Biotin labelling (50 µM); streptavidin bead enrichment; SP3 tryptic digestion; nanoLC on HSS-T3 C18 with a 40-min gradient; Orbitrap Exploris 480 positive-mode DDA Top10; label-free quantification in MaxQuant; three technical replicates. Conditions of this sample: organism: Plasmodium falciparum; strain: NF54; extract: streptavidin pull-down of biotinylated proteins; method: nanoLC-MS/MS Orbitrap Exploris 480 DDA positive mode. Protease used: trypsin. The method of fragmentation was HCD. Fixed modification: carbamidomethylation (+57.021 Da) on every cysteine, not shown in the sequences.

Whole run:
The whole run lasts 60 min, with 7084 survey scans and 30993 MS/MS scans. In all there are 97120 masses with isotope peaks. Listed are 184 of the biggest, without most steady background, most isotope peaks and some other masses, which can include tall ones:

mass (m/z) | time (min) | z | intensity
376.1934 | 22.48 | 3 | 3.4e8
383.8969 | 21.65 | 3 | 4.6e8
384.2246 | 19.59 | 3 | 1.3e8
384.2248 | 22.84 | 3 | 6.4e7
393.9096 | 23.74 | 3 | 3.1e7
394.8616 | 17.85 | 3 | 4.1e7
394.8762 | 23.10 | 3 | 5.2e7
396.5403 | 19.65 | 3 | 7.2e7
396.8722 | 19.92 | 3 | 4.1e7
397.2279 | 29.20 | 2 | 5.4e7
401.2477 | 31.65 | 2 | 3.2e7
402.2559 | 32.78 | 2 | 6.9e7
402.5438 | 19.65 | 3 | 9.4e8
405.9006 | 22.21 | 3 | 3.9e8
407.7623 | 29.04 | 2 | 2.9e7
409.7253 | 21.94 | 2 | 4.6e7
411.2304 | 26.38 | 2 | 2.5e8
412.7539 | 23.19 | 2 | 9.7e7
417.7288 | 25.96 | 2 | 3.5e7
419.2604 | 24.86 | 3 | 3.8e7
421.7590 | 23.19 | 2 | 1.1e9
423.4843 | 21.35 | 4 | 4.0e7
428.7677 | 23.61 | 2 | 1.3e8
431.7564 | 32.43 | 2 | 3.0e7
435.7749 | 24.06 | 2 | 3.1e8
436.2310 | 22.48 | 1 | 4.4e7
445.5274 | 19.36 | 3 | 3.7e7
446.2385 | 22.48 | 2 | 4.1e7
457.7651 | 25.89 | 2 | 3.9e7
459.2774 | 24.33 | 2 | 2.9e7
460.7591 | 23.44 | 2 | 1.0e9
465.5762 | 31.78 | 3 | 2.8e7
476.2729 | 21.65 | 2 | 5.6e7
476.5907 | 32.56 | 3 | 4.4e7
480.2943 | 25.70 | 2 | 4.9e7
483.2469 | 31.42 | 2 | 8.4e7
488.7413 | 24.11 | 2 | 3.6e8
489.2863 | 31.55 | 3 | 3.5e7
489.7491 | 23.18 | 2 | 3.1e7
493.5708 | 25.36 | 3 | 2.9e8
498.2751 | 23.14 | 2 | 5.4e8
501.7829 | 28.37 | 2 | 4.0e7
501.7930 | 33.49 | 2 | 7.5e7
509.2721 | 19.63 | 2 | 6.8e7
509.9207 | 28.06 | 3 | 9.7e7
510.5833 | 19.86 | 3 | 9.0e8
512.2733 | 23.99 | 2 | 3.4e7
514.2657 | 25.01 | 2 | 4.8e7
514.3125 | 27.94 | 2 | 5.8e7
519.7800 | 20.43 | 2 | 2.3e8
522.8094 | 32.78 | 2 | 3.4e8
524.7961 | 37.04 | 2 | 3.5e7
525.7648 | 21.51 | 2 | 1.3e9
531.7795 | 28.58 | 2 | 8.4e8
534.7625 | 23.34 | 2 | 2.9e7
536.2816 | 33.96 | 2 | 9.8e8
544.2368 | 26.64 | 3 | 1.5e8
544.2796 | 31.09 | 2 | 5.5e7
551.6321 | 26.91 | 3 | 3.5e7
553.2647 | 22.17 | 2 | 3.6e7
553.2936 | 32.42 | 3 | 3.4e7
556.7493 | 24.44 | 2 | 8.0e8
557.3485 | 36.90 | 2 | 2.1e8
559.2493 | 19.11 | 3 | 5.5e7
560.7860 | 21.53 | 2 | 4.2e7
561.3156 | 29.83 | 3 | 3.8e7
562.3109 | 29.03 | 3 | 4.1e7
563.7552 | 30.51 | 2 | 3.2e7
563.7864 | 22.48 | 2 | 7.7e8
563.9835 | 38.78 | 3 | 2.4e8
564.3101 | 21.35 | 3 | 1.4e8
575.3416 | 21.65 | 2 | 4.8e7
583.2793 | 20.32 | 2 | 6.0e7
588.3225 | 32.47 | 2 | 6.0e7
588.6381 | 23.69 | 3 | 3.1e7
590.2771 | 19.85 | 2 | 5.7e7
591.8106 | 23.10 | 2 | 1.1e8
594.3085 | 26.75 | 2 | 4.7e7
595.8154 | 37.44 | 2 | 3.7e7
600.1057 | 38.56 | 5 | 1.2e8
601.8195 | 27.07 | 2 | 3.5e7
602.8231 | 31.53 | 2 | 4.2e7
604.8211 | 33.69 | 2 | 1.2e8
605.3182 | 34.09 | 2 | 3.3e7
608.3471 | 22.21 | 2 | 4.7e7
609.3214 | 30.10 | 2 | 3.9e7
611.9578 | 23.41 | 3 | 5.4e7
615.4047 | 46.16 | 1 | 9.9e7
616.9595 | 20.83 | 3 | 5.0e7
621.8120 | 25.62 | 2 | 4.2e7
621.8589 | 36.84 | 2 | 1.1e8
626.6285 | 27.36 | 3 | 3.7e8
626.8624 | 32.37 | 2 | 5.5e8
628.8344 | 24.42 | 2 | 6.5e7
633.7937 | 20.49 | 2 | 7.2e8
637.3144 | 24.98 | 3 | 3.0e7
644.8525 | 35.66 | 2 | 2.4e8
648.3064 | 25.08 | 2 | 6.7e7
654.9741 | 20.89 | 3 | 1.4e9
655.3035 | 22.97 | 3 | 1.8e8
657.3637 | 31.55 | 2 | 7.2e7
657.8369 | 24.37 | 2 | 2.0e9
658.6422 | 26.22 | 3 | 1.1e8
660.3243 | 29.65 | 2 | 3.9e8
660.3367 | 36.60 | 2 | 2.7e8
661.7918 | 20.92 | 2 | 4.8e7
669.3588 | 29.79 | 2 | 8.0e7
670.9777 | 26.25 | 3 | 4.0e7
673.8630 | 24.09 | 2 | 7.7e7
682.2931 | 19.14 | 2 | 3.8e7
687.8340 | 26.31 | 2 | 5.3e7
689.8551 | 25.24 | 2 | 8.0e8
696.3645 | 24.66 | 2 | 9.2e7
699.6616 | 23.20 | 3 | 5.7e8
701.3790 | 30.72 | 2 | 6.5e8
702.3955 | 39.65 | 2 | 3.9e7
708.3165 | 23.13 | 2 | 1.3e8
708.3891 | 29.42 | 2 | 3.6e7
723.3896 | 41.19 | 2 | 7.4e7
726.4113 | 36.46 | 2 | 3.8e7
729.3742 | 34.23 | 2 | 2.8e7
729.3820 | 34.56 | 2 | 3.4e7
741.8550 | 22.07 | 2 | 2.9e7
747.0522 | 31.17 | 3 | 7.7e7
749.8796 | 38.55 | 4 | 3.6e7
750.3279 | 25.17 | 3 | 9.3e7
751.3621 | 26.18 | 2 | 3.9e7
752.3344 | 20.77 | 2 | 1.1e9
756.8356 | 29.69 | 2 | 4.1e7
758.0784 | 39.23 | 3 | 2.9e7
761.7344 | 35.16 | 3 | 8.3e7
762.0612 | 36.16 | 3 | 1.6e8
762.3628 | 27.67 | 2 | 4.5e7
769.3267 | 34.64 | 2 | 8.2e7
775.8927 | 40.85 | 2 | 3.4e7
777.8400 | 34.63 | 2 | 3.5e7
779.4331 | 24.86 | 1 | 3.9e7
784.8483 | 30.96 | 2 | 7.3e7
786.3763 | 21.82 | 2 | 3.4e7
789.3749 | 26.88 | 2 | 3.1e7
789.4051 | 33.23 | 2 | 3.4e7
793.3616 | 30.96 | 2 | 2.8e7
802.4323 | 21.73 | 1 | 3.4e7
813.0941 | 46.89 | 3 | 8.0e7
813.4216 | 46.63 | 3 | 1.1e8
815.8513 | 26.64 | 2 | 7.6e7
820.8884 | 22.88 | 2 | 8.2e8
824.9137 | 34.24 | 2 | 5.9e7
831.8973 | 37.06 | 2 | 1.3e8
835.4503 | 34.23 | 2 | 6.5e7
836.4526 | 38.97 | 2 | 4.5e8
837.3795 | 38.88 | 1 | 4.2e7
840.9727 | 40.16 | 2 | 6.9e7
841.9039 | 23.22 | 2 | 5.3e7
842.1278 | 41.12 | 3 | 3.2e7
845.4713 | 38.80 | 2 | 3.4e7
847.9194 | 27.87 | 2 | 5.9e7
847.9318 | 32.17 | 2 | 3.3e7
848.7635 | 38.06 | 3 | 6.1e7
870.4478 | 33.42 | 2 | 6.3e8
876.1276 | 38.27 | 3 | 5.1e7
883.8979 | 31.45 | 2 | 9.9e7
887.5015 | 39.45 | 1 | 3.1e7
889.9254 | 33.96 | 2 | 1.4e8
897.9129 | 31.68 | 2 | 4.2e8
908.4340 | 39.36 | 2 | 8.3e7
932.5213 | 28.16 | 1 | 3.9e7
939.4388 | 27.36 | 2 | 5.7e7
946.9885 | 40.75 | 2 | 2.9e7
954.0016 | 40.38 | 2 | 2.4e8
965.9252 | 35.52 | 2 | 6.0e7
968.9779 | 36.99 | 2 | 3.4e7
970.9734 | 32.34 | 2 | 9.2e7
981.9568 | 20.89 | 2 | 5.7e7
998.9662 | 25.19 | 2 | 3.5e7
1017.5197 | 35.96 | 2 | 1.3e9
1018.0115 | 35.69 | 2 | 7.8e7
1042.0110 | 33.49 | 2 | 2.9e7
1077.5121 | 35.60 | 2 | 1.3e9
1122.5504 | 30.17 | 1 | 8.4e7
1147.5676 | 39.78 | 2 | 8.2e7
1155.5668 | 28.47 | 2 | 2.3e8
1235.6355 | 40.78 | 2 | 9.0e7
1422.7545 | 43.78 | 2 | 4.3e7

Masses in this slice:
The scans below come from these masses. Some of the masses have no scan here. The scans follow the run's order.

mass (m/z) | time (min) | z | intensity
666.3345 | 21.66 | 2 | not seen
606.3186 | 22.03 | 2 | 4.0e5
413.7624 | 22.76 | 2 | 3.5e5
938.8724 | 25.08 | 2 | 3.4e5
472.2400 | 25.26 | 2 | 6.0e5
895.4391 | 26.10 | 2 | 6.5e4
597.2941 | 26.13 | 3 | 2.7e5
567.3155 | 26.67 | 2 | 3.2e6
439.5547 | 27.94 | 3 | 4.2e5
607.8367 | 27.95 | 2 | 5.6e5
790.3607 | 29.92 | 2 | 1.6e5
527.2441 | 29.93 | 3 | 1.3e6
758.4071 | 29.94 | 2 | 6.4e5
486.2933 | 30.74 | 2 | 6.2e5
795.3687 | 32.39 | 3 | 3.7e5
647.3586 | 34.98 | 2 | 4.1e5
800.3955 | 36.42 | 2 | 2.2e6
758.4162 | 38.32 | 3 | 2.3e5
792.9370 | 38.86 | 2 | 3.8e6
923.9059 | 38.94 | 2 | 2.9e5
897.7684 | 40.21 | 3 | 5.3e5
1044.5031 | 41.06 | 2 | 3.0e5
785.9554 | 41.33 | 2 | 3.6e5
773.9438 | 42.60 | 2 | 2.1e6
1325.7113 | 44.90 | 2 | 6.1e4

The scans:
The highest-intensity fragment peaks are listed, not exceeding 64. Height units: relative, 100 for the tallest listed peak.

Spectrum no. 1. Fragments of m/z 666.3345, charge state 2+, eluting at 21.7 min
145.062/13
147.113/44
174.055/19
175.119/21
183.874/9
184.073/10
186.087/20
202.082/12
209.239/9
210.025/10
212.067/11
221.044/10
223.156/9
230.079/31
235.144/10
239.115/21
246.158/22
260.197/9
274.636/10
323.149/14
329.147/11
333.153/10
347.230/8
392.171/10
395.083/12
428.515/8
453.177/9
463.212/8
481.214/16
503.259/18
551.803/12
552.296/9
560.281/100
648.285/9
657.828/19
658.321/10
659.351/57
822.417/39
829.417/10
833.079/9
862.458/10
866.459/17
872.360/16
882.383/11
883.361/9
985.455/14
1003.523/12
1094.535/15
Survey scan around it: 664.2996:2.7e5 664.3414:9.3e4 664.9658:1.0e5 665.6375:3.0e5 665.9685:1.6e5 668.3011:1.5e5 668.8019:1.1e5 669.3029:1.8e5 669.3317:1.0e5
Suggested sequence: NDVHNEYISIK (confidence 99%)
Fragment ions:
145.062/13 (none)
147.113/44 (y1)
174.055/19 (none)
175.119/21 (none)
183.874/9 (none)
184.073/10 (none)
186.087/20 (none)
202.082/12 (a2)
209.239/9 (none)
210.025/10 (none)
212.067/11 (b2-H2O)
221.044/10 (none)
223.156/9 (none)
230.079/31 (b2)
235.144/10 (none)
239.115/21 (none)
246.158/22 (none)
260.197/9 (y2)
274.636/10 (none)
323.149/14 (none)
329.147/11 (b3)
333.153/10 (none)
347.230/8 (y3)
392.171/10 (none)
395.083/12 (none)
428.515/8 (none)
453.177/9 (none)
463.212/8 (none)
481.214/16 (none)
503.259/18 (none)
551.803/12 (y9++)
552.296/9 (none)
560.281/100 (none)
648.285/9 (none)
657.828/19 (prec-NH3++)
658.321/10 (none)
659.351/57 (none)
822.417/39 (none)
829.417/10 (none)
833.079/9 (none)
862.458/10 (none)
866.459/17 (y7)
872.360/16 (b7)
882.383/11 (none)
883.361/9 (none)
985.455/14 (b8)
1003.523/12 (y8)
1094.535/15 (none)

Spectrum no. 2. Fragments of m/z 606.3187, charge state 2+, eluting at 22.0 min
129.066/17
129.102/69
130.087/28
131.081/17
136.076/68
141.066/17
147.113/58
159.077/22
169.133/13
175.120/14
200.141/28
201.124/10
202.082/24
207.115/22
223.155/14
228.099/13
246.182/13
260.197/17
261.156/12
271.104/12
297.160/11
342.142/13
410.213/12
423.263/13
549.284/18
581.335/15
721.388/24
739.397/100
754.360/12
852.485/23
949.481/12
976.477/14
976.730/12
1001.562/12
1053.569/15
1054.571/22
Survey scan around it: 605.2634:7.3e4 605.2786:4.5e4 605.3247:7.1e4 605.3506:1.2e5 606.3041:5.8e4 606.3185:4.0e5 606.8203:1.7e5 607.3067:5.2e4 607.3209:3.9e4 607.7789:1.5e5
Suggested sequence: ASSNLGTGTYLK (confidence 99%)
Fragment ions:
129.066/17 (none)
129.102/69 (y1-H2O)
130.087/28 (y1-NH3)
131.081/17 (a2)
136.076/68 (Y immonium)
141.066/17 (b2-H2O)
147.113/58 (y1)
159.077/22 (b2)
169.133/13 (none)
175.120/14 (none)
200.141/28 (none)
201.124/10 (none)
202.082/24 (int. SN)
207.115/22 (none)
223.155/14 (none)
228.099/13 (b3-H2O)
246.182/13 (none)
260.197/17 (y2)
261.156/12 (none)
271.104/12 (none)
297.160/11 (none)
342.142/13 (b4-H2O)
410.213/12 (none)
423.263/13 (y3)
549.284/18 (none)
581.335/15 (y5)
721.388/24 (y7-H2O)
739.397/100 (y7)
754.360/12 (none)
852.485/23 (y8)
949.481/12 (y9-NH3)
976.477/14 (none)
976.730/12 (none)
1001.562/12 (none)
1053.569/15 (y10)
1054.571/22 (none)

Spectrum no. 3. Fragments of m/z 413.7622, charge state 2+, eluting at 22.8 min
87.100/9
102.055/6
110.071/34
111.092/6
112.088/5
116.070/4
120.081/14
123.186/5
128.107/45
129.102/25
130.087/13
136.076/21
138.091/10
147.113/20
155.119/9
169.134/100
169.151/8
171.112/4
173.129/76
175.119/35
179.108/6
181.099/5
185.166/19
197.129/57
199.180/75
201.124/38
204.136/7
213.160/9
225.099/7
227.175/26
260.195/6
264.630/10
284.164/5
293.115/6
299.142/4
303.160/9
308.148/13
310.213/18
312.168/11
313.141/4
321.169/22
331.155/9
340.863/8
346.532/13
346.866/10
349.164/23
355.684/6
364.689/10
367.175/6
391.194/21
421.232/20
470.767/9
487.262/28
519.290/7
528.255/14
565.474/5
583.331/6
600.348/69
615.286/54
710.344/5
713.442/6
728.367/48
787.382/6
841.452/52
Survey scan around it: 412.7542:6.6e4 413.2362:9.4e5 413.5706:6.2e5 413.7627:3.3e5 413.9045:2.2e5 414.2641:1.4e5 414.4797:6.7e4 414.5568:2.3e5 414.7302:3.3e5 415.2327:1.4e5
Suggested sequence: LLLSQPR (confidence 50%)
Fragment ions:
87.100/9 (none)
102.055/6 (none)
110.071/34 (none)
111.092/6 (none)
112.088/5 (R-NH3 immonium)
116.070/4 (none)
120.081/14 (none)
123.186/5 (none)
128.107/45 (none)
129.102/25 (none)
130.087/13 (none)
136.076/21 (none)
138.091/10 (none)
147.113/20 (none)
155.119/9 (none)
169.134/100 (none)
169.151/8 (none)
171.112/4 (none)
173.129/76 (none)
175.119/35 (y1)
179.108/6 (none)
181.099/5 (none)
185.166/19 (none)
197.129/57 (none)
199.180/75 (a2)
201.124/38 (none)
204.136/7 (none)
213.160/9 (none)
225.099/7 (none)
227.175/26 (b2)
260.195/6 (none)
264.630/10 (none)
284.164/5 (none)
293.115/6 (none)
299.142/4 (none)
303.160/9 (none)
308.148/13 (none)
310.213/18 (none)
312.168/11 (none)
313.141/4 (none)
321.169/22 (none)
331.155/9 (none)
340.863/8 (none)
346.532/13 (none)
346.866/10 (none)
349.164/23 (none)
355.684/6 (none)
364.689/10 (none)
367.175/6 (none)
391.194/21 (none)
421.232/20 (none)
470.767/9 (none)
487.262/28 (y4)
519.290/7 (none)
528.255/14 (none)
565.474/5 (none)
583.331/6 (none)
600.348/69 (y5)
615.286/54 (none)
710.344/5 (none)
713.442/6 (none)
728.367/48 (none)
787.382/6 (none)
841.452/52 (none)

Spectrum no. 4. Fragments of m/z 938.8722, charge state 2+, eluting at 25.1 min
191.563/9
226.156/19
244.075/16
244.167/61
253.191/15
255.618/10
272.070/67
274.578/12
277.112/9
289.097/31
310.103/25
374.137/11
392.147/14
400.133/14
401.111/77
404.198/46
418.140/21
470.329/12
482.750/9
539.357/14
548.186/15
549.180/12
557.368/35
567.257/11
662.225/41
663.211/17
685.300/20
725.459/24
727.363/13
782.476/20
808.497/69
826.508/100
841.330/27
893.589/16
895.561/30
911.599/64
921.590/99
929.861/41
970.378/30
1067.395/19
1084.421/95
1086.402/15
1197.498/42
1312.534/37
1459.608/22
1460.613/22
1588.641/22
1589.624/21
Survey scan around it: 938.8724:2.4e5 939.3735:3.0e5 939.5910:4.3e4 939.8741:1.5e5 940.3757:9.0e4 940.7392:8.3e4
Suggested sequence: QCEFDINECNYCPK (confidence 99%)
Fragment ions:
191.563/9 (none)
226.156/19 (y2-H2O)
244.075/16 (none)
244.167/61 (y2)
253.191/15 (none)
255.618/10 (none)
272.070/67 (b2-NH3)
274.578/12 (none)
277.112/9 (none)
289.097/31 (b2)
310.103/25 (none)
374.137/11 (int. EFD-H2O)
392.147/14 (int. EFD)
400.133/14 (b3-H2O)
401.111/77 (b3-NH3)
404.198/46 (y3)
418.140/21 (b3)
470.329/12 (none)
482.750/9 (none)
539.357/14 (none)
548.186/15 (b4-NH3)
549.180/12 (none)
557.368/35 (none)
567.257/11 (y4)
662.225/41 (b5-H2O)
663.211/17 (b5-NH3)
685.300/20 (none)
725.459/24 (none)
727.363/13 (none)
782.476/20 (none)
808.497/69 (none)
826.508/100 (none)
841.330/27 (y6)
893.589/16 (none)
895.561/30 (none)
911.599/64 (none)
921.590/99 (none)
929.861/41 (prec-H2O++)
970.378/30 (y7)
1067.395/19 (y8-NH3)
1084.421/95 (y8)
1086.402/15 (none)
1197.498/42 (y9)
1312.534/37 (y10)
1459.608/22 (y11)
1460.613/22 (y11 13C)
1588.641/22 (y12)
1589.624/21 (none)

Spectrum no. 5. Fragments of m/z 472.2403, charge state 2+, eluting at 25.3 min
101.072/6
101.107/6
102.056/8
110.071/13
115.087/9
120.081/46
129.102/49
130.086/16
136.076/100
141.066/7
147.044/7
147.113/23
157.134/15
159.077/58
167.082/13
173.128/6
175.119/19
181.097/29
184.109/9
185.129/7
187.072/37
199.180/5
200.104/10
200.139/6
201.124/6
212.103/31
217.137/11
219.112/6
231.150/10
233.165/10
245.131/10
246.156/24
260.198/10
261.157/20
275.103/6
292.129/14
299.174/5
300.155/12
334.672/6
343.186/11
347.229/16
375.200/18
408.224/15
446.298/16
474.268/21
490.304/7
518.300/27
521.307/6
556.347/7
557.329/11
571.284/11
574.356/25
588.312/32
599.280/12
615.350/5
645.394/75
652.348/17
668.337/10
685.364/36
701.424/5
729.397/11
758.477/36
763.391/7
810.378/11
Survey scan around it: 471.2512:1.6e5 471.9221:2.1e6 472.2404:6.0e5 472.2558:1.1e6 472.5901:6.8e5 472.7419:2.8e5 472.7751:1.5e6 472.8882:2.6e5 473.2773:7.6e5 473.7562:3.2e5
Suggested sequence: YQMIFNK (confidence 99%)
Fragment ions:
101.072/6 (Q immonium)
101.107/6 (K immonium)
102.056/8 (none)
110.071/13 (none)
115.087/9 (none)
120.081/46 (F immonium)
129.102/49 (y1-H2O)
130.086/16 (y1-NH3)
136.076/100 (Y immonium)
141.066/7 (none)
147.044/7 (none)
147.113/23 (y1)
157.134/15 (none)
159.077/58 (none)
167.082/13 (none)
173.128/6 (none)
175.119/19 (none)
181.097/29 (none)
184.109/9 (none)
185.129/7 (none)
187.072/37 (none)
199.180/5 (none)
200.104/10 (none)
200.139/6 (none)
201.124/6 (none)
212.103/31 (none)
217.137/11 (none)
219.112/6 (none)
231.150/10 (none)
233.165/10 (none)
245.131/10 (none)
246.156/24 (none)
260.198/10 (none)
261.157/20 (y2)
275.103/6 (b2-NH3)
292.129/14 (b2)
299.174/5 (none)
300.155/12 (none)
334.672/6 (none)
343.186/11 (none)
347.229/16 (none)
375.200/18 (none)
408.224/15 (y3)
446.298/16 (none)
474.268/21 (none)
490.304/7 (none)
518.300/27 (none)
521.307/6 (y4)
556.347/7 (none)
557.329/11 (none)
571.284/11 (none)
574.356/25 (none)
588.312/32 (none)
599.280/12 (none)
615.350/5 (none)
645.394/75 (none)
652.348/17 (y5)
668.337/10 (none)
685.364/36 (none)
701.424/5 (none)
729.397/11 (none)
758.477/36 (none)
763.391/7 (none)
810.378/11 (none)
Probable second peptide in the scan: KIEFPNPNVEAR (3+, m/z 471.92): y1 175.12, y2 246.16, y3 375.20, y4 474.27, b4 518.30, y5 588.31, b5 615.35, y6 685.36, b6 729.40

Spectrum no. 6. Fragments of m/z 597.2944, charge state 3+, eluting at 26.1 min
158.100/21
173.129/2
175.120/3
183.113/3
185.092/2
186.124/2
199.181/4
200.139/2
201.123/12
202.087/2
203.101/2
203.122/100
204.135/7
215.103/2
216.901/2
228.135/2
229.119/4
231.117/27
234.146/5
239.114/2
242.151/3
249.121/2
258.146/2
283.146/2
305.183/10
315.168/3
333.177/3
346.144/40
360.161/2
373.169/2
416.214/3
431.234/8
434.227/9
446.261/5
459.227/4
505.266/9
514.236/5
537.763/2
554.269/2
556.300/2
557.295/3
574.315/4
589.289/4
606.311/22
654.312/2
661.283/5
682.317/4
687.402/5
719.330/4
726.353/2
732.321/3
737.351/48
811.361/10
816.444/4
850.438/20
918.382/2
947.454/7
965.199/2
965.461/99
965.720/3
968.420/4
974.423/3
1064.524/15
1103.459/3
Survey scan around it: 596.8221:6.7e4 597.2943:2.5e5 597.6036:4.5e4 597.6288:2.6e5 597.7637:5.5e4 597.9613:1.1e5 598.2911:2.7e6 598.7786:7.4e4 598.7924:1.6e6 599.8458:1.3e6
Suggested sequence: DITHSGAEYELQIEGK (confidence 90%)
Fragment ions:
158.100/21 (none)
173.129/2 (none)
175.120/3 (none)
183.113/3 (none)
185.092/2 (none)
186.124/2 (y2-H2O)
199.181/4 (none)
200.139/2 (none)
201.123/12 (a2)
202.087/2 (none)
203.101/2 (none)
203.122/100 (none)
204.135/7 (y2)
215.103/2 (none)
216.901/2 (none)
228.135/2 (none)
229.119/4 (b2)
231.117/27 (none)
234.146/5 (none)
239.114/2 (none)
242.151/3 (none)
249.121/2 (none)
258.146/2 (none)
283.146/2 (none)
305.183/10 (none)
315.168/3 (y3-H2O)
333.177/3 (y3)
346.144/40 (none)
360.161/2 (none)
373.169/2 (none)
416.214/3 (none)
431.234/8 (none)
434.227/9 (none)
446.261/5 (y4)
459.227/4 (none)
505.266/9 (none)
514.236/5 (none)
537.763/2 (none)
554.269/2 (none)
556.300/2 (y5-H2O)
557.295/3 (y5-NH3)
574.315/4 (y5)
589.289/4 (none)
606.311/22 (none)
654.312/2 (none)
661.283/5 (none)
682.317/4 (b7)
687.402/5 (y6)
719.330/4 (none)
726.353/2 (none)
732.321/3 (none)
737.351/48 (none)
811.361/10 (b8)
816.444/4 (y7)
850.438/20 (none)
918.382/2 (none)
947.454/7 (none)
965.199/2 (none)
965.461/99 (none)
965.720/3 (none)
968.420/4 (none)
974.423/3 (b9)
1064.524/15 (none)
1103.459/3 (b10)
Probable second peptide in the scan: MVDIMTAEASK (2+, m/z 598.29): b2 231.12, y2 234.15, y3 305.18, b3 346.14, y4 434.23, b4 459.23, y6 606.31, y7 737.35, y8 850.44, y9 965.46, y10 1064.52

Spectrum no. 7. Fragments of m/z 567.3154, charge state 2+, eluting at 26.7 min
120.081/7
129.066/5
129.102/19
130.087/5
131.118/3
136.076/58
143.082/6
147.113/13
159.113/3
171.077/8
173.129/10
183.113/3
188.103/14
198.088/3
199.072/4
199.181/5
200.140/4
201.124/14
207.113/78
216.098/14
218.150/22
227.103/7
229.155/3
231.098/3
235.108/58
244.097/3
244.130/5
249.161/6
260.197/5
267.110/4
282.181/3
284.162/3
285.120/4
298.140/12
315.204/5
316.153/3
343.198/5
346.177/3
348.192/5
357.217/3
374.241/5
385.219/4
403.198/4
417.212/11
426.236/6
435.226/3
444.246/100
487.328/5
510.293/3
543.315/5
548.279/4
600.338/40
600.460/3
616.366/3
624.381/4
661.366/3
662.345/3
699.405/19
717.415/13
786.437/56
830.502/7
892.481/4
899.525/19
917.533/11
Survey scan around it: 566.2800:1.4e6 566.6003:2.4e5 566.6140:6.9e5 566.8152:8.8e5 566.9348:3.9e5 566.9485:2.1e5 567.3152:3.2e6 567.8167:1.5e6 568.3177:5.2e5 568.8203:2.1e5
Suggested sequence: AYISVGVPEAK (confidence 99%)
Fragment ions:
120.081/7 (none)
129.066/5 (none)
129.102/19 (y1-H2O)
130.087/5 (y1-NH3)
131.118/3 (none)
136.076/58 (Y immonium)
143.082/6 (none)
147.113/13 (y1)
159.113/3 (none)
171.077/8 (none)
173.129/10 (none)
183.113/3 (none)
188.103/14 (none)
198.088/3 (none)
199.072/4 (none)
199.181/5 (none)
200.140/4 (y2-H2O)
201.124/14 (y2-NH3)
207.113/78 (a2)
216.098/14 (none)
218.150/22 (y2)
227.103/7 (int. PE)
229.155/3 (none)
231.098/3 (none)
235.108/58 (b2)
244.097/3 (none)
244.130/5 (int. SVG)
249.161/6 (none)
260.197/5 (none)
267.110/4 (none)
282.181/3 (none)
284.162/3 (none)
285.120/4 (none)
298.140/12 (int. PEA)
315.204/5 (none)
316.153/3 (none)
343.198/5 (int. SVGV)
346.177/3 (none)
348.192/5 (b3)
357.217/3 (int. ISVG)
374.241/5 (none)
385.219/4 (none)
403.198/4 (none)
417.212/11 (b4-H2O)
426.236/6 (y4-H2O)
435.226/3 (b4)
444.246/100 (y4)
487.328/5 (none)
510.293/3 (none)
543.315/5 (y5)
548.279/4 (none)
600.338/40 (y6)
600.460/3 (none)
616.366/3 (none)
624.381/4 (none)
661.366/3 (none)
662.345/3 (none)
699.405/19 (y7)
717.415/13 (none)
786.437/56 (y8)
830.502/7 (none)
892.481/4 (none)
899.525/19 (y9)
917.533/11 (none)

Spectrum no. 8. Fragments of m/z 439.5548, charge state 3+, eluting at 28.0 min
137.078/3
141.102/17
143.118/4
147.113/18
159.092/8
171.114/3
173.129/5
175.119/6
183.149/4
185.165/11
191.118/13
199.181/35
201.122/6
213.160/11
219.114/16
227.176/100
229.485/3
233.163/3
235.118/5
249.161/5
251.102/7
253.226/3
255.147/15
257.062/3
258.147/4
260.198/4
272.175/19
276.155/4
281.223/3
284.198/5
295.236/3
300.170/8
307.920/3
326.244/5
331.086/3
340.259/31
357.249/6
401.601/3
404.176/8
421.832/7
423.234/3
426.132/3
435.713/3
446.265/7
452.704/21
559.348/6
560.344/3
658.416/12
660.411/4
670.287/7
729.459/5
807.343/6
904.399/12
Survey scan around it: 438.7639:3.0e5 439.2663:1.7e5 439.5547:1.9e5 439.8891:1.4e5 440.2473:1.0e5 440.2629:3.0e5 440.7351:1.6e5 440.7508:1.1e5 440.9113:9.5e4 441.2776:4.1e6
Suggested sequence: LWIPHECSFK (confidence 99%)
Fragment ions:
137.078/3 (none)
141.102/17 (none)
143.118/4 (none)
147.113/18 (y1)
159.092/8 (W immonium)
171.114/3 (none)
173.129/5 (none)
175.119/6 (none)
183.149/4 (none)
185.165/11 (none)
191.118/13 (none)
199.181/35 (none)
201.122/6 (none)
213.160/11 (none)
219.114/16 (none)
227.176/100 (none)
229.485/3 (none)
233.163/3 (none)
235.118/5 (none)
249.161/5 (none)
251.102/7 (none)
253.226/3 (none)
255.147/15 (none)
257.062/3 (none)
258.147/4 (none)
260.198/4 (none)
272.175/19 (a2)
276.155/4 (none)
281.223/3 (none)
284.198/5 (none)
295.236/3 (none)
300.170/8 (b2)
307.920/3 (none)
326.244/5 (none)
331.086/3 (none)
340.259/31 (none)
357.249/6 (none)
401.601/3 (none)
404.176/8 (y6++)
421.832/7 (none)
423.234/3 (none)
426.132/3 (none)
435.713/3 (none)
446.265/7 (none)
452.704/21 (y7++)
559.348/6 (none)
560.344/3 (none)
658.416/12 (none)
660.411/4 (none)
670.287/7 (y5)
729.459/5 (none)
807.343/6 (y6)
904.399/12 (y7)

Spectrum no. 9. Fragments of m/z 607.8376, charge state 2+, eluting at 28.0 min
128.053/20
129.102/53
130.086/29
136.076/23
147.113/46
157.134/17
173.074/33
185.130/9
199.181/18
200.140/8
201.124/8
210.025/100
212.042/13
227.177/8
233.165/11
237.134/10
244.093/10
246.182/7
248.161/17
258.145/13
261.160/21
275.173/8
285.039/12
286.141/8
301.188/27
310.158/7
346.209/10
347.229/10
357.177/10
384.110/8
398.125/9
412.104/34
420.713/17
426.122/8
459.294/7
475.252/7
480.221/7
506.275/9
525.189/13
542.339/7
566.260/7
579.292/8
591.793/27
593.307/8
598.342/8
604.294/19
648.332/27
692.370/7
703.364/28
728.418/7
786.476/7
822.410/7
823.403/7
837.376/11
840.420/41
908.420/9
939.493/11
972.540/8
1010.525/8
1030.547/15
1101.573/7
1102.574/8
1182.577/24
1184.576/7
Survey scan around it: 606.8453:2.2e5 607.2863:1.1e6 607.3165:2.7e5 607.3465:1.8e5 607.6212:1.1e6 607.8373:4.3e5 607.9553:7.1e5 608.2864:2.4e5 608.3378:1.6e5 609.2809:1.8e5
Suggested sequence: LADEDVIQIAK (confidence 90%)
Fragment ions:
128.053/20 (none)
129.102/53 (y1-H2O)
130.086/29 (y1-NH3)
136.076/23 (none)
147.113/46 (y1)
157.134/17 (a2)
173.074/33 (none)
185.130/9 (b2)
199.181/18 (none)
200.140/8 (y2-H2O)
201.124/8 (y2-NH3)
210.025/100 (none)
212.042/13 (none)
227.177/8 (none)
233.165/11 (none)
237.134/10 (none)
244.093/10 (none)
246.182/7 (none)
248.161/17 (none)
258.145/13 (none)
261.160/21 (none)
275.173/8 (none)
285.039/12 (none)
286.141/8 (none)
301.188/27 (none)
310.158/7 (none)
346.209/10 (none)
347.229/10 (none)
357.177/10 (none)
384.110/8 (none)
398.125/9 (none)
412.104/34 (none)
420.713/17 (none)
426.122/8 (none)
459.294/7 (y4)
475.252/7 (none)
480.221/7 (none)
506.275/9 (none)
525.189/13 (none)
542.339/7 (none)
566.260/7 (none)
579.292/8 (none)
591.793/27 (none)
593.307/8 (none)
598.342/8 (none)
604.294/19 (none)
648.332/27 (none)
692.370/7 (none)
703.364/28 (none)
728.418/7 (none)
786.476/7 (y7)
822.410/7 (none)
823.403/7 (none)
837.376/11 (none)
840.420/41 (none)
908.420/9 (none)
939.493/11 (none)
972.540/8 (none)
1010.525/8 (none)
1030.547/15 (y9)
1101.573/7 (y10)
1102.574/8 (y10 13C)
1182.577/24 (none)
1184.576/7 (none)

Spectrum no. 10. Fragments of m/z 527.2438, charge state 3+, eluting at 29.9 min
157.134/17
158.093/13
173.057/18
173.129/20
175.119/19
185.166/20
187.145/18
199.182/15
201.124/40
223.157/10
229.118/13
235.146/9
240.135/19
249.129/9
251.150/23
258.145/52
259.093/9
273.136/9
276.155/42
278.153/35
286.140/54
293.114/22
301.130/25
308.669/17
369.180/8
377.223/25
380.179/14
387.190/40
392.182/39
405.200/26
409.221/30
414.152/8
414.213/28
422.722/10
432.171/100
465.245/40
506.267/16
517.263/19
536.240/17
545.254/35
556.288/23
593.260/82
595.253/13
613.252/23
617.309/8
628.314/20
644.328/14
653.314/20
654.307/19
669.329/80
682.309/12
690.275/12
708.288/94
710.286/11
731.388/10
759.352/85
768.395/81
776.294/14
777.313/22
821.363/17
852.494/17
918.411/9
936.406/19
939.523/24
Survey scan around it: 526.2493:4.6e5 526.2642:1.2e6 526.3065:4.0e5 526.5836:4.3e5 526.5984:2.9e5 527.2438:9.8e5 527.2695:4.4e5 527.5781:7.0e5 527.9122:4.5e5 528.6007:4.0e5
Suggested sequence: MYHLVDLDGMEEK (confidence 99%)
Fragment ions:
157.134/17 (none)
158.093/13 (none)
173.057/18 (none)
173.129/20 (none)
175.119/19 (none)
185.166/20 (none)
187.145/18 (none)
199.182/15 (none)
201.124/40 (none)
223.157/10 (none)
229.118/13 (none)
235.146/9 (none)
240.135/19 (none)
249.129/9 (none)
251.150/23 (none)
258.145/52 (y2-H2O)
259.093/9 (none)
273.136/9 (b4++)
276.155/42 (y2)
278.153/35 (none)
286.140/54 (none)
293.114/22 (none)
301.130/25 (none)
308.669/17 (none)
369.180/8 (none)
377.223/25 (none)
380.179/14 (b6++)
387.190/40 (y3-H2O)
392.182/39 (none)
405.200/26 (y3)
409.221/30 (none)
414.152/8 (b3-H2O)
414.213/28 (int. YHL)
422.722/10 (none)
432.171/100 (b3)
465.245/40 (int. HLVD)
506.267/16 (none)
517.263/19 (a4)
536.240/17 (y4)
545.254/35 (b4)
556.288/23 (none)
593.260/82 (y5)
595.253/13 (none)
613.252/23 (none)
617.309/8 (none)
628.314/20 (none)
644.328/14 (b5)
653.314/20 (none)
654.307/19 (none)
669.329/80 (none)
682.309/12 (none)
690.275/12 (y6-H2O)
708.288/94 (y6)
710.286/11 (none)
731.388/10 (none)
759.352/85 (b6)
768.395/81 (none)
776.294/14 (none)
777.313/22 (none)
821.363/17 (y7)
852.494/17 (none)
918.411/9 (none)
936.406/19 (y8)
939.523/24 (none)
Probable second peptide in the scan: DGLVYEVMK (2+, m/z 527.27): b2 173.06, y2 278.15, b3 286.14, y3 377.22, y4 506.27, y5 669.33, y6 768.40

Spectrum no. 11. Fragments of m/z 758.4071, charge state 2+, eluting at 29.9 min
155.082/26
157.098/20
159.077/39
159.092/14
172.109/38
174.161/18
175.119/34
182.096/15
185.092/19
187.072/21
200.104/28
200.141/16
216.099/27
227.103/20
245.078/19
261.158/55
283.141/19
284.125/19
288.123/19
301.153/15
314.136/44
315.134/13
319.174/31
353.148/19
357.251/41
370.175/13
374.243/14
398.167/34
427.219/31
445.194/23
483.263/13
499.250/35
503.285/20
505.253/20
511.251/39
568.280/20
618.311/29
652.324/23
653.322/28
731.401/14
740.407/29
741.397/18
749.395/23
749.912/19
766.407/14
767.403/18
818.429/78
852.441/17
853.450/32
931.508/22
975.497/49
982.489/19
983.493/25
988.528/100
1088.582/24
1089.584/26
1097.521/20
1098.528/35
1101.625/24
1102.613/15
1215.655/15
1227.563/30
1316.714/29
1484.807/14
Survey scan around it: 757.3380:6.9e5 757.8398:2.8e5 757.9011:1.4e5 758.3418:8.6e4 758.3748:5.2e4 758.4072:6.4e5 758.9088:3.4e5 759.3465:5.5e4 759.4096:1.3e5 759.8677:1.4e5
Suggested sequence: QATNLGISIDEINK (confidence 99%)
Fragment ions:
155.082/26 (none)
157.098/20 (none)
159.077/39 (none)
159.092/14 (none)
172.109/38 (a2)
174.161/18 (none)
175.119/34 (none)
182.096/15 (none)
185.092/19 (none)
187.072/21 (none)
200.104/28 (b2)
200.141/16 (none)
216.099/27 (none)
227.103/20 (none)
245.078/19 (none)
261.158/55 (y2)
283.141/19 (b3-H2O)
284.125/19 (b3-NH3)
288.123/19 (none)
301.153/15 (b3)
314.136/44 (none)
315.134/13 (none)
319.174/31 (none)
353.148/19 (none)
357.251/41 (none)
370.175/13 (none)
374.243/14 (y3)
398.167/34 (b4-NH3)
427.219/31 (none)
445.194/23 (int. SIDE)
483.263/13 (none)
499.250/35 (none)
503.285/20 (y4)
505.253/20 (none)
511.251/39 (b5-NH3)
568.280/20 (b6-NH3)
618.311/29 (y5)
652.324/23 (none)
653.322/28 (none)
731.401/14 (y6)
740.407/29 (none)
741.397/18 (none)
749.395/23 (prec-H2O++)
749.912/19 (none)
766.407/14 (none)
767.403/18 (b8-H2O)
818.429/78 (y7)
852.441/17 (none)
853.450/32 (none)
931.508/22 (y8)
975.497/49 (none)
982.489/19 (none)
983.493/25 (none)
988.528/100 (y9)
1088.582/24 (none)
1089.584/26 (none)
1097.521/20 (none)
1098.528/35 (none)
1101.625/24 (y10)
1102.613/15 (none)
1215.655/15 (y11)
1227.563/30 (none)
1316.714/29 (y12)
1484.807/14 (none)

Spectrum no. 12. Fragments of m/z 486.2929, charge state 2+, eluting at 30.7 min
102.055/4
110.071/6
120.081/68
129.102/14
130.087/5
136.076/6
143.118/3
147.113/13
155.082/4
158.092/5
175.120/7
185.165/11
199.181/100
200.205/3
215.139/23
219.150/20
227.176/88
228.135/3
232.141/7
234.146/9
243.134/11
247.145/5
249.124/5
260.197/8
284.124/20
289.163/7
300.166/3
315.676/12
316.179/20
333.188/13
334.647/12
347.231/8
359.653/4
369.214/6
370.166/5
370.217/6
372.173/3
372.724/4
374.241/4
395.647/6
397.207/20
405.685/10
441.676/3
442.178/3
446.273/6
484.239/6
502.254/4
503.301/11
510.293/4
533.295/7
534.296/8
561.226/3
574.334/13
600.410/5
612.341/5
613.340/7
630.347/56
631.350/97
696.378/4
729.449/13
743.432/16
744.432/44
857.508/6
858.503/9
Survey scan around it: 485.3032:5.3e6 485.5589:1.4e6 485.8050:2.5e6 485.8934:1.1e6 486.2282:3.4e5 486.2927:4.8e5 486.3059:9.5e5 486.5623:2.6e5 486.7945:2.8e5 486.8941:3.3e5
Suggested sequence: LEELLNLK (confidence 85%)
Fragment ions:
102.055/4 (E immonium)
110.071/6 (none)
120.081/68 (none)
129.102/14 (y1-H2O)
130.087/5 (y1-NH3)
136.076/6 (none)
143.118/3 (none)
147.113/13 (y1)
155.082/4 (none)
158.092/5 (none)
175.120/7 (none)
185.165/11 (none)
199.181/100 (none)
200.205/3 (none)
215.139/23 (a2)
219.150/20 (none)
227.176/88 (none)
228.135/3 (none)
232.141/7 (none)
234.146/9 (none)
243.134/11 (b2)
247.145/5 (none)
249.124/5 (none)
260.197/8 (y2)
284.124/20 (none)
289.163/7 (none)
300.166/3 (none)
315.676/12 (none)
316.179/20 (none)
333.188/13 (none)
334.647/12 (none)
347.231/8 (none)
359.653/4 (none)
369.214/6 (none)
370.166/5 (none)
370.217/6 (none)
372.173/3 (b3)
372.724/4 (none)
374.241/4 (y3)
395.647/6 (none)
397.207/20 (none)
405.685/10 (none)
441.676/3 (none)
442.178/3 (none)
446.273/6 (none)
484.239/6 (none)
502.254/4 (none)
503.301/11 (none)
510.293/4 (none)
533.295/7 (none)
534.296/8 (none)
561.226/3 (none)
574.334/13 (none)
600.410/5 (y5)
612.341/5 (none)
613.340/7 (none)
630.347/56 (none)
631.350/97 (none)
696.378/4 (none)
729.449/13 (y6)
743.432/16 (none)
744.432/44 (none)
857.508/6 (none)
858.503/9 (y7)

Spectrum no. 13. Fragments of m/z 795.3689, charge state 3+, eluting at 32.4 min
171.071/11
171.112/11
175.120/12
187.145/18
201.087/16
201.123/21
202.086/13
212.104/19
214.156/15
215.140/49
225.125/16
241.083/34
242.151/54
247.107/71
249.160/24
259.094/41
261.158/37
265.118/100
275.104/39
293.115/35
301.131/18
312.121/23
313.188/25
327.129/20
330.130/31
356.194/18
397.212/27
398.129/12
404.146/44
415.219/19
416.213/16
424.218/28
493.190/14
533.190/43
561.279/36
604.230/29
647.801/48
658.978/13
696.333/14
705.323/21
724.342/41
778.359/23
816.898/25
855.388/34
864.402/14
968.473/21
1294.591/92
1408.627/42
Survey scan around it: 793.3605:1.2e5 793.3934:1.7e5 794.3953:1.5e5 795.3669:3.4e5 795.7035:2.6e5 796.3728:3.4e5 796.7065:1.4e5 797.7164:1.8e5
Suggested sequence: EYEEAIQINPNDIMYHYNK (confidence 99%)
Fragment ions:
171.071/11 (none)
171.112/11 (none)
175.120/12 (none)
187.145/18 (none)
201.087/16 (int. EA)
201.123/21 (none)
202.086/13 (none)
212.104/19 (int. NP)
214.156/15 (int. IQ-CO)
215.140/49 (none)
225.125/16 (none)
241.083/34 (int. EE-H2O)
242.151/54 (int. IQ)
247.107/71 (none)
249.160/24 (none)
259.094/41 (int. EE)
261.158/37 (y2)
265.118/100 (a2)
275.104/39 (b2-H2O)
293.115/35 (b2)
301.131/18 (int. YH)
312.121/23 (int. EEA-H2O)
313.188/25 (int. AIQ)
327.129/20 (int. PND)
330.130/31 (int. EEA)
356.194/18 (int. QIN)
397.212/27 (none)
398.129/12 (none)
404.146/44 (b3-H2O)
415.219/19 (none)
416.213/16 (none)
424.218/28 (y3)
493.190/14 (none)
533.190/43 (b4-H2O)
561.279/36 (y4)
604.230/29 (b5-H2O)
647.801/48 (y10++)
658.978/13 (none)
696.333/14 (none)
705.323/21 (none)
724.342/41 (y5)
778.359/23 (none)
816.898/25 (none)
855.388/34 (y6)
864.402/14 (none)
968.473/21 (y7)
1294.591/92 (y10)
1408.627/42 (y11)

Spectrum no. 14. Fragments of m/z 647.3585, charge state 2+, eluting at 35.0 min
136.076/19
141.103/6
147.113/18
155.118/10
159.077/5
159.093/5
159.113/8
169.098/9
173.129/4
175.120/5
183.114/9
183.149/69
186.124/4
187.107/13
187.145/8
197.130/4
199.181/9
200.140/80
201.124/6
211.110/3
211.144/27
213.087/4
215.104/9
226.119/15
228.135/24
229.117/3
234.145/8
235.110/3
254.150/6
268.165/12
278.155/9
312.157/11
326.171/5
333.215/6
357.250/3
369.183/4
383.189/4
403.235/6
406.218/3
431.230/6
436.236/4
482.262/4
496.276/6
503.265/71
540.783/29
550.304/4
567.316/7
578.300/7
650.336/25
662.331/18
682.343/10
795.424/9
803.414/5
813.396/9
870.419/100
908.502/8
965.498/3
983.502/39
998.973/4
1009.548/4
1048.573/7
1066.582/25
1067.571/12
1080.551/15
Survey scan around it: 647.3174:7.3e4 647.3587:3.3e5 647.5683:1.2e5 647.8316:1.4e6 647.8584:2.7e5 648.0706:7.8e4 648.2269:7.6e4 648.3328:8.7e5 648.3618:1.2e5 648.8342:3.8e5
Suggested sequence: NIGTLIDAYVSK (confidence 99%)
Fragment ions:
136.076/19 (Y immonium)
141.103/6 (none)
147.113/18 (y1)
155.118/10 (none)
159.077/5 (none)
159.093/5 (none)
159.113/8 (none)
169.098/9 (none)
173.129/4 (none)
175.120/5 (none)
183.114/9 (none)
183.149/69 (none)
186.124/4 (none)
187.107/13 (none)
187.145/8 (none)
197.130/4 (none)
199.181/9 (none)
200.140/80 (a2)
201.124/6 (none)
211.110/3 (b2-NH3)
211.144/27 (none)
213.087/4 (none)
215.104/9 (none)
226.119/15 (none)
228.135/24 (b2)
229.117/3 (none)
234.145/8 (y2)
235.110/3 (none)
254.150/6 (none)
268.165/12 (none)
278.155/9 (none)
312.157/11 (none)
326.171/5 (none)
333.215/6 (y3)
357.250/3 (none)
369.183/4 (b4-NH3)
383.189/4 (none)
403.235/6 (none)
406.218/3 (none)
431.230/6 (none)
436.236/4 (none)
482.262/4 (b5-NH3)
496.276/6 (y4)
503.265/71 (none)
540.783/29 (none)
550.304/4 (none)
567.316/7 (y5)
578.300/7 (none)
650.336/25 (none)
662.331/18 (none)
682.343/10 (y6)
795.424/9 (y7)
803.414/5 (none)
813.396/9 (none)
870.419/100 (none)
908.502/8 (y8)
965.498/3 (none)
983.502/39 (none)
998.973/4 (none)
1009.548/4 (y9)
1048.573/7 (y10-H2O)
1066.582/25 (y10)
1067.571/12 (none)
1080.551/15 (none)
Probable second peptide in the scan: VDPLGYFPQMK (2+, m/z 647.83): b2 215.10, y2 278.16, b3 312.16, y4 503.27, y5 650.34, y6 813.40, y7 870.42, y8 983.50, y9 1080.55

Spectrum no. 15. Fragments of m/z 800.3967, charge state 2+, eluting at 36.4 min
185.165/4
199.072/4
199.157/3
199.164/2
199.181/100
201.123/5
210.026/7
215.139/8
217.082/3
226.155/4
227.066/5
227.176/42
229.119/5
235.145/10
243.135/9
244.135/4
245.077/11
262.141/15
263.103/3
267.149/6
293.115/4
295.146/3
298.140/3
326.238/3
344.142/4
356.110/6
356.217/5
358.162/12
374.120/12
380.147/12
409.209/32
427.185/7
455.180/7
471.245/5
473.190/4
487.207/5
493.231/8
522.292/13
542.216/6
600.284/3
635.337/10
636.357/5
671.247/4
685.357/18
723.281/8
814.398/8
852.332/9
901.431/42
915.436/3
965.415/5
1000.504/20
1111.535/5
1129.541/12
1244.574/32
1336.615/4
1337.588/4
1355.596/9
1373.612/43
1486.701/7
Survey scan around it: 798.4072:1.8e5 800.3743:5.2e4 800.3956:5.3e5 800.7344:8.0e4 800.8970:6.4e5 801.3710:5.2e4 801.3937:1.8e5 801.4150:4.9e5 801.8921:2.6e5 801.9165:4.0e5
Suggested sequence: LLEDEVSEYIFDK (confidence 99%)
Fragment ions:
185.165/4 (none)
199.072/4 (int. SE-H2O)
199.157/3 (none)
199.164/2 (none)
199.181/100 (a2)
201.123/5 (int. EV-CO)
210.026/7 (none)
215.139/8 (int. LE-CO)
217.082/3 (int. SE)
226.155/4 (none)
227.066/5 (int. ED-H2O)
227.176/42 (b2)
229.119/5 (int. EV)
235.145/10 (none)
243.135/9 (int. LE)
244.135/4 (none)
245.077/11 (int. ED)
262.141/15 (y2)
263.103/3 (int. FD)
267.149/6 (none)
293.115/4 (int. EY)
295.146/3 (none)
298.140/3 (none)
326.238/3 (none)
344.142/4 (none)
356.110/6 (int. EDE-H2O)
356.217/5 (b3)
358.162/12 (int. LED)
374.120/12 (int. EDE)
380.147/12 (int. SEY)
409.209/32 (y3)
427.185/7 (none)
455.180/7 (none)
471.245/5 (b4)
473.190/4 (int. EDEV)
487.207/5 (int. LEDE)
493.231/8 (int. SEYI)
522.292/13 (y4)
542.216/6 (none)
600.284/3 (b5)
635.337/10 (none)
636.357/5 (none)
671.247/4 (none)
685.357/18 (y5)
723.281/8 (none)
814.398/8 (y6)
852.332/9 (none)
901.431/42 (y7)
915.436/3 (b8)
965.415/5 (none)
1000.504/20 (y8)
1111.535/5 (y9-H2O)
1129.541/12 (y9)
1244.574/32 (y10)
1336.615/4 (none)
1337.588/4 (none)
1355.596/9 (y11-H2O)
1373.612/43 (y11)
1486.701/7 (y12)

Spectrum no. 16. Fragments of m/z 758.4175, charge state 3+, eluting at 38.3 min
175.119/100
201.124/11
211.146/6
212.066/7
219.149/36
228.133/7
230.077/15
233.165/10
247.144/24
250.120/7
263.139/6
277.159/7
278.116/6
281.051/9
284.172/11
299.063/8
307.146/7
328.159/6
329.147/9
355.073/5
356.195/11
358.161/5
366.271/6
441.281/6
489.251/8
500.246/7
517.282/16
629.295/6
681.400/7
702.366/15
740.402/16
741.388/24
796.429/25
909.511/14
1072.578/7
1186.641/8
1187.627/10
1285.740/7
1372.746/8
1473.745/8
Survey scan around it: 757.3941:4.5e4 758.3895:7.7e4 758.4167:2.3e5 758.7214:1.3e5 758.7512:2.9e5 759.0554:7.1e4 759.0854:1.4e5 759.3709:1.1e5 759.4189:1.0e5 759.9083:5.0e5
Suggested sequence: VFVNNLLTSVNYIN(+0.98)NAIVHK (confidence 85%)
Fragment ions:
175.119/100 (none)
201.124/11 (none)
211.146/6 (none)
212.066/7 (none)
219.149/36 (a2)
228.133/7 (none)
230.077/15 (none)
233.165/10 (none)
247.144/24 (b2)
250.120/7 (none)
263.139/6 (none)
277.159/7 (none)
278.116/6 (none)
281.051/9 (none)
284.172/11 (y2)
299.063/8 (none)
307.146/7 (none)
328.159/6 (int. VNN)
329.147/9 (none)
355.073/5 (none)
356.195/11 (none)
358.161/5 (none)
366.271/6 (none)
441.281/6 (none)
489.251/8 (none)
500.246/7 (none)
517.282/16 (none)
629.295/6 (none)
681.400/7 (y6)
702.366/15 (none)
740.402/16 (none)
741.388/24 (none)
796.429/25 (y7)
909.511/14 (y8)
1072.578/7 (y9)
1186.641/8 (y10)
1187.627/10 (none)
1285.740/7 (none)
1372.746/8 (y12)
1473.745/8 (y13)

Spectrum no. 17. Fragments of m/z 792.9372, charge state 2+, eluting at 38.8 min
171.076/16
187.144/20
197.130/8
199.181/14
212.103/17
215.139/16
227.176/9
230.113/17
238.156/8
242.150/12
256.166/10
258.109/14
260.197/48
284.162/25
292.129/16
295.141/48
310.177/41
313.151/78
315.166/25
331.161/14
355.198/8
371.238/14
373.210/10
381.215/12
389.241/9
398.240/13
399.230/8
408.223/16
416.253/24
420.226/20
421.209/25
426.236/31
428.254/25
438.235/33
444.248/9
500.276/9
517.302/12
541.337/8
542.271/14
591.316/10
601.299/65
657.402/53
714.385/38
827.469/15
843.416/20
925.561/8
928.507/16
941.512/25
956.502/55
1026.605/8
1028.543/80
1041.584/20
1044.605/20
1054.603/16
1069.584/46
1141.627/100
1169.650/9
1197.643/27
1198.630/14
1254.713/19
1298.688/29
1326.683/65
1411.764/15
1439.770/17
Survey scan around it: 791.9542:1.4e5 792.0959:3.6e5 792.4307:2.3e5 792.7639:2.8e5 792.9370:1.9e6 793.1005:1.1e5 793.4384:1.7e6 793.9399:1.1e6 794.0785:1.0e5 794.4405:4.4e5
Suggested sequence: AASTILSNILYQYK (confidence 99%)
Fragment ions:
171.076/16 (none)
187.144/20 (none)
197.130/8 (none)
199.181/14 (none)
212.103/17 (b3-H2O)
215.139/16 (none)
227.176/9 (none)
230.113/17 (b3)
238.156/8 (none)
242.150/12 (none)
256.166/10 (none)
258.109/14 (none)
260.197/48 (none)
284.162/25 (none)
292.129/16 (none)
295.141/48 (none)
310.177/41 (y2)
313.151/78 (b4-H2O)
315.166/25 (int. LSN)
331.161/14 (b4)
355.198/8 (none)
371.238/14 (none)
373.210/10 (int. ASTI)
381.215/12 (none)
389.241/9 (none)
398.240/13 (none)
399.230/8 (none)
408.223/16 (none)
416.253/24 (a5)
420.226/20 (y3-H2O)
421.209/25 (y3-NH3)
426.236/31 (b5-H2O)
428.254/25 (int. ILSN)
438.235/33 (y3)
444.248/9 (b5)
500.276/9 (none)
517.302/12 (none)
541.337/8 (none)
542.271/14 (none)
591.316/10 (none)
601.299/65 (y4)
657.402/53 (none)
714.385/38 (y5)
827.469/15 (y6)
843.416/20 (none)
925.561/8 (none)
928.507/16 (none)
941.512/25 (y7)
956.502/55 (none)
1026.605/8 (none)
1028.543/80 (y8)
1041.584/20 (none)
1044.605/20 (none)
1054.603/16 (none)
1069.584/46 (none)
1141.627/100 (y9)
1169.650/9 (none)
1197.643/27 (none)
1198.630/14 (none)
1254.713/19 (y10)
1298.688/29 (none)
1326.683/65 (none)
1411.764/15 (none)
1439.770/17 (none)

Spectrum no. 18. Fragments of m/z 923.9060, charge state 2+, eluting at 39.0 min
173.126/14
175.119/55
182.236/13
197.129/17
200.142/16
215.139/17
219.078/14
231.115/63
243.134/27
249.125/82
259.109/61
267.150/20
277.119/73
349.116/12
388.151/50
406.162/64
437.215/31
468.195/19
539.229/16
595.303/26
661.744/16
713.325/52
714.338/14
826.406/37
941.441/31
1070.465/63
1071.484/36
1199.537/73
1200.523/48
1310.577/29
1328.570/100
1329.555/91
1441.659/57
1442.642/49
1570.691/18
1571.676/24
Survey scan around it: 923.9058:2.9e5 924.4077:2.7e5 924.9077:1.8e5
Suggested sequence: EFEIEEEDIFEFDR (confidence 99%)
Fragment ions:
173.126/14 (none)
175.119/55 (y1)
182.236/13 (none)
197.129/17 (none)
200.142/16 (none)
215.139/17 (int. EI-CO)
219.078/14 (none)
231.115/63 (none)
243.134/27 (int. EI)
249.125/82 (a2)
259.109/61 (b2-H2O)
267.150/20 (none)
277.119/73 (b2)
349.116/12 (none)
388.151/50 (b3-H2O)
406.162/64 (b3)
437.215/31 (y3)
468.195/19 (none)
539.229/16 (none)
595.303/26 (none)
661.744/16 (none)
713.325/52 (y5)
714.338/14 (none)
826.406/37 (y6)
941.441/31 (y7)
1070.465/63 (y8)
1071.484/36 (none)
1199.537/73 (y9)
1200.523/48 (none)
1310.577/29 (y10-H2O)
1328.570/100 (y10)
1329.555/91 (none)
1441.659/57 (y11)
1442.642/49 (none)
1570.691/18 (y12)
1571.676/24 (none)

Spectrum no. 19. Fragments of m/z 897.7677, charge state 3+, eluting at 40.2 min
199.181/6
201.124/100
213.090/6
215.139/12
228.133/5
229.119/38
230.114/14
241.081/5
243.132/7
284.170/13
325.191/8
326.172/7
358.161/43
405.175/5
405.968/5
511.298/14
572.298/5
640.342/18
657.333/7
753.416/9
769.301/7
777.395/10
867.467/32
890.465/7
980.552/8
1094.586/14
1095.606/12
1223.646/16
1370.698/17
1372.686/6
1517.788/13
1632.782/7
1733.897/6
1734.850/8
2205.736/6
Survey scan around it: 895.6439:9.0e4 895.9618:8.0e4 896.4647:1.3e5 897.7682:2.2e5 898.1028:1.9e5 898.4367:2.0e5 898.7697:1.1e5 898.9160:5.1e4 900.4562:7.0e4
Suggested sequence: DIELTQEETDFFENINIENIHK (confidence 99%)
Fragment ions:
199.181/6 (none)
201.124/100 (a2)
213.090/6 (none)
215.139/12 (int. LT)
228.133/5 (int. NI)
229.119/38 (b2)
230.114/14 (int. TQ)
241.081/5 (none)
243.132/7 (int. IE)
284.170/13 (y2)
325.191/8 (none)
326.172/7 (none)
358.161/43 (b3)
405.175/5 (none)
405.968/5 (none)
511.298/14 (y4)
572.298/5 (b5)
640.342/18 (y5)
657.333/7 (none)
753.416/9 (y6)
769.301/7 (none)
777.395/10 (none)
867.467/32 (y7)
890.465/7 (none)
980.552/8 (y8)
1094.586/14 (y9)
1095.606/12 (none)
1223.646/16 (y10)
1370.698/17 (y11)
1372.686/6 (none)
1517.788/13 (y12)
1632.782/7 (y13)
1733.897/6 (none)
1734.850/8 (none)
2205.736/6 (none)

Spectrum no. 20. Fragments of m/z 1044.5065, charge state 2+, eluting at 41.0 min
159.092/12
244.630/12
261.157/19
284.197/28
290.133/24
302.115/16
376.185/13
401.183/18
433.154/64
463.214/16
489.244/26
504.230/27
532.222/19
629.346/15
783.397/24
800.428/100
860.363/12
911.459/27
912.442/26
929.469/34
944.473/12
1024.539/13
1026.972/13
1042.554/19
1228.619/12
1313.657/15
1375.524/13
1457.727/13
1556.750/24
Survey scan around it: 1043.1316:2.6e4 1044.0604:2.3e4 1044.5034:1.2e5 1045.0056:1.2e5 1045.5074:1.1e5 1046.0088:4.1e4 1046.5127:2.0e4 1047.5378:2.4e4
Suggested sequence: MWDVVDNWLEPTINNNK (confidence 90%)
Fragment ions:
159.092/12 (W immonium)
244.630/12 (none)
261.157/19 (y2)
284.197/28 (none)
290.133/24 (a2)
302.115/16 (int. WD)
376.185/13 (none)
401.183/18 (int. WDV)
433.154/64 (b3)
463.214/16 (none)
489.244/26 (y4)
504.230/27 (a4)
532.222/19 (b4)
629.346/15 (none)
783.397/24 (y7-NH3)
800.428/100 (y7)
860.363/12 (b7)
911.459/27 (y8-H2O)
912.442/26 (y8-NH3)
929.469/34 (y8)
944.473/12 (none)
1024.539/13 (y9-H2O)
1026.972/13 (none)
1042.554/19 (y9)
1228.619/12 (y10)
1313.657/15 (none)
1375.524/13 (none)
1457.727/13 (none)
1556.750/24 (y13)

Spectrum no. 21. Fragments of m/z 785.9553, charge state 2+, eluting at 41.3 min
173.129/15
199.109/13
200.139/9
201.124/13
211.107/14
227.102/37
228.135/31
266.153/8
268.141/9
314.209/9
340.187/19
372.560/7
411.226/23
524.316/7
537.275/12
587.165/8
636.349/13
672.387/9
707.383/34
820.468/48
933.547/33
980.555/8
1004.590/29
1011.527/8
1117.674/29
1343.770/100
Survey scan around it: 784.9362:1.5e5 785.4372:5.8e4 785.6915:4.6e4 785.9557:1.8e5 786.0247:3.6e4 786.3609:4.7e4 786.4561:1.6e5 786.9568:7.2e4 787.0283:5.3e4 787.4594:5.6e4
Suggested sequence: VQPELAILAVNTFR (confidence 99%)
Fragment ions:
173.129/15 (none)
199.109/13 (int. PE-CO)
200.139/9 (a2)
201.124/13 (none)
211.107/14 (b2-NH3)
227.102/37 (int. PE)
228.135/31 (b2)
266.153/8 (none)
268.141/9 (none)
314.209/9 (none)
340.187/19 (int. PEL)
372.560/7 (none)
411.226/23 (int. PELA)
524.316/7 (none)
537.275/12 (y4)
587.165/8 (none)
636.349/13 (y5)
672.387/9 (y12++)
707.383/34 (y6)
820.468/48 (y7)
933.547/33 (y8)
980.555/8 (none)
1004.590/29 (y9)
1011.527/8 (none)
1117.674/29 (y10)
1343.770/100 (y12)

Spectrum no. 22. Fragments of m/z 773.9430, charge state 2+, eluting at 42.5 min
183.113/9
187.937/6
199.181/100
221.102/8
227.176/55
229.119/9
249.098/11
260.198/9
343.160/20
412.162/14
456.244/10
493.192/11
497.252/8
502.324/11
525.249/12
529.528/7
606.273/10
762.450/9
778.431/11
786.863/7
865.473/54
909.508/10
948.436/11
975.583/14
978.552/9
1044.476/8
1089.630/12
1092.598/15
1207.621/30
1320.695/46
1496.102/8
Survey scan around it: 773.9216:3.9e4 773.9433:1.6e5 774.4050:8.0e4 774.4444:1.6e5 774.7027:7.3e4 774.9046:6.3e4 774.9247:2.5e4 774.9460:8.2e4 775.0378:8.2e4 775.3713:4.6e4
Suggested sequence: IILDNISFEELIK (confidence 99%)
Fragment ions:
183.113/9 (none)
187.937/6 (none)
199.181/100 (a2)
221.102/8 (none)
227.176/55 (b2)
229.119/9 (int. LD)
249.098/11 (none)
260.198/9 (y2)
343.160/20 (int. LDN)
412.162/14 (none)
456.244/10 (int. ILDN)
493.192/11 (int. SFEE)
497.252/8 (none)
502.324/11 (y4)
525.249/12 (none)
529.528/7 (none)
606.273/10 (none)
762.450/9 (none)
778.431/11 (y6)
786.863/7 (none)
865.473/54 (y7)
909.508/10 (none)
948.436/11 (none)
975.583/14 (none)
978.552/9 (y8)
1044.476/8 (none)
1089.630/12 (none)
1092.598/15 (y9)
1207.621/30 (y10)
1320.695/46 (y11)
1496.102/8 (none)

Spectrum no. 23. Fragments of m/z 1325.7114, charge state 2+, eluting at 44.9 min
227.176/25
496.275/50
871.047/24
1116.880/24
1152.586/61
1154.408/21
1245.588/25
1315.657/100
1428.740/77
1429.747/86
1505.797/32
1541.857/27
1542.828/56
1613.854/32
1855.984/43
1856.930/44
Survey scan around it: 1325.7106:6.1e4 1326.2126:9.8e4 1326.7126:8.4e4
Suggested sequence: LILNNNINEAIIYSQQELASYVK (confidence 60%)
Fragment ions:
227.176/25 (b2)
496.275/50 (y4)
871.047/24 (none)
1116.880/24 (none)
1152.586/61 (y10)
1154.408/21 (none)
1245.588/25 (none)
1315.657/100 (y11)
1428.740/77 (y12)
1429.747/86 (y12 13C)
1505.797/32 (none)
1541.857/27 (none)
1542.828/56 (none)
1613.854/32 (none)
1855.984/43 (none)
1856.930/44 (none)

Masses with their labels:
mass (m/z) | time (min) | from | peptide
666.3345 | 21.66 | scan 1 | NDVHNEYISIK
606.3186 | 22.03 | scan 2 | ASSNLGTGTYLK
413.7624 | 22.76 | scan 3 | LLLSQPR (only a guess)
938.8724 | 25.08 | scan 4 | QCEFDINECNYCPK
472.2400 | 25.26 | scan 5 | YQMIFNK
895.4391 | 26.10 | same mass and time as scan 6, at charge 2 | DITHSGAEYELQIEGK
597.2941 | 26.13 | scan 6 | DITHSGAEYELQIEGK
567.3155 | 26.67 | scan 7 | AYISVGVPEAK
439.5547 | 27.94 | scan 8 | LWIPHECSFK
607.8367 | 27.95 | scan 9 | LADEDVIQIAK
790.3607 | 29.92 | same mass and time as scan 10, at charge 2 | MYHLVDLDGMEEK
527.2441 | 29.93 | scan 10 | MYHLVDLDGMEEK
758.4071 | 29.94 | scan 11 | QATNLGISIDEINK
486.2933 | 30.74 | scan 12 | LEELLNLK
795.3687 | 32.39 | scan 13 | EYEEAIQINPNDIMYHYNK
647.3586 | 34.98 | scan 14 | NIGTLIDAYVSK
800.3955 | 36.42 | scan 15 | LLEDEVSEYIFDK
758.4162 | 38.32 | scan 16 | VFVNNLLTSVNYIN(+0.98)NAIVHK
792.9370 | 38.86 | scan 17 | AASTILSNILYQYK
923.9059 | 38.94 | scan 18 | EFEIEEEDIFEFDR
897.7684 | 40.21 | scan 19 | DIELTQEETDFFENINIENIHK
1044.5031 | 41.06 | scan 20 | MWDVVDNWLEPTINNNK
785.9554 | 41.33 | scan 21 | VQPELAILAVNTFR
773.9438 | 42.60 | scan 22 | IILDNISFEELIK
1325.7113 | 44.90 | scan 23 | LILNNNINEAIIYSQQELASYVK (uncertain)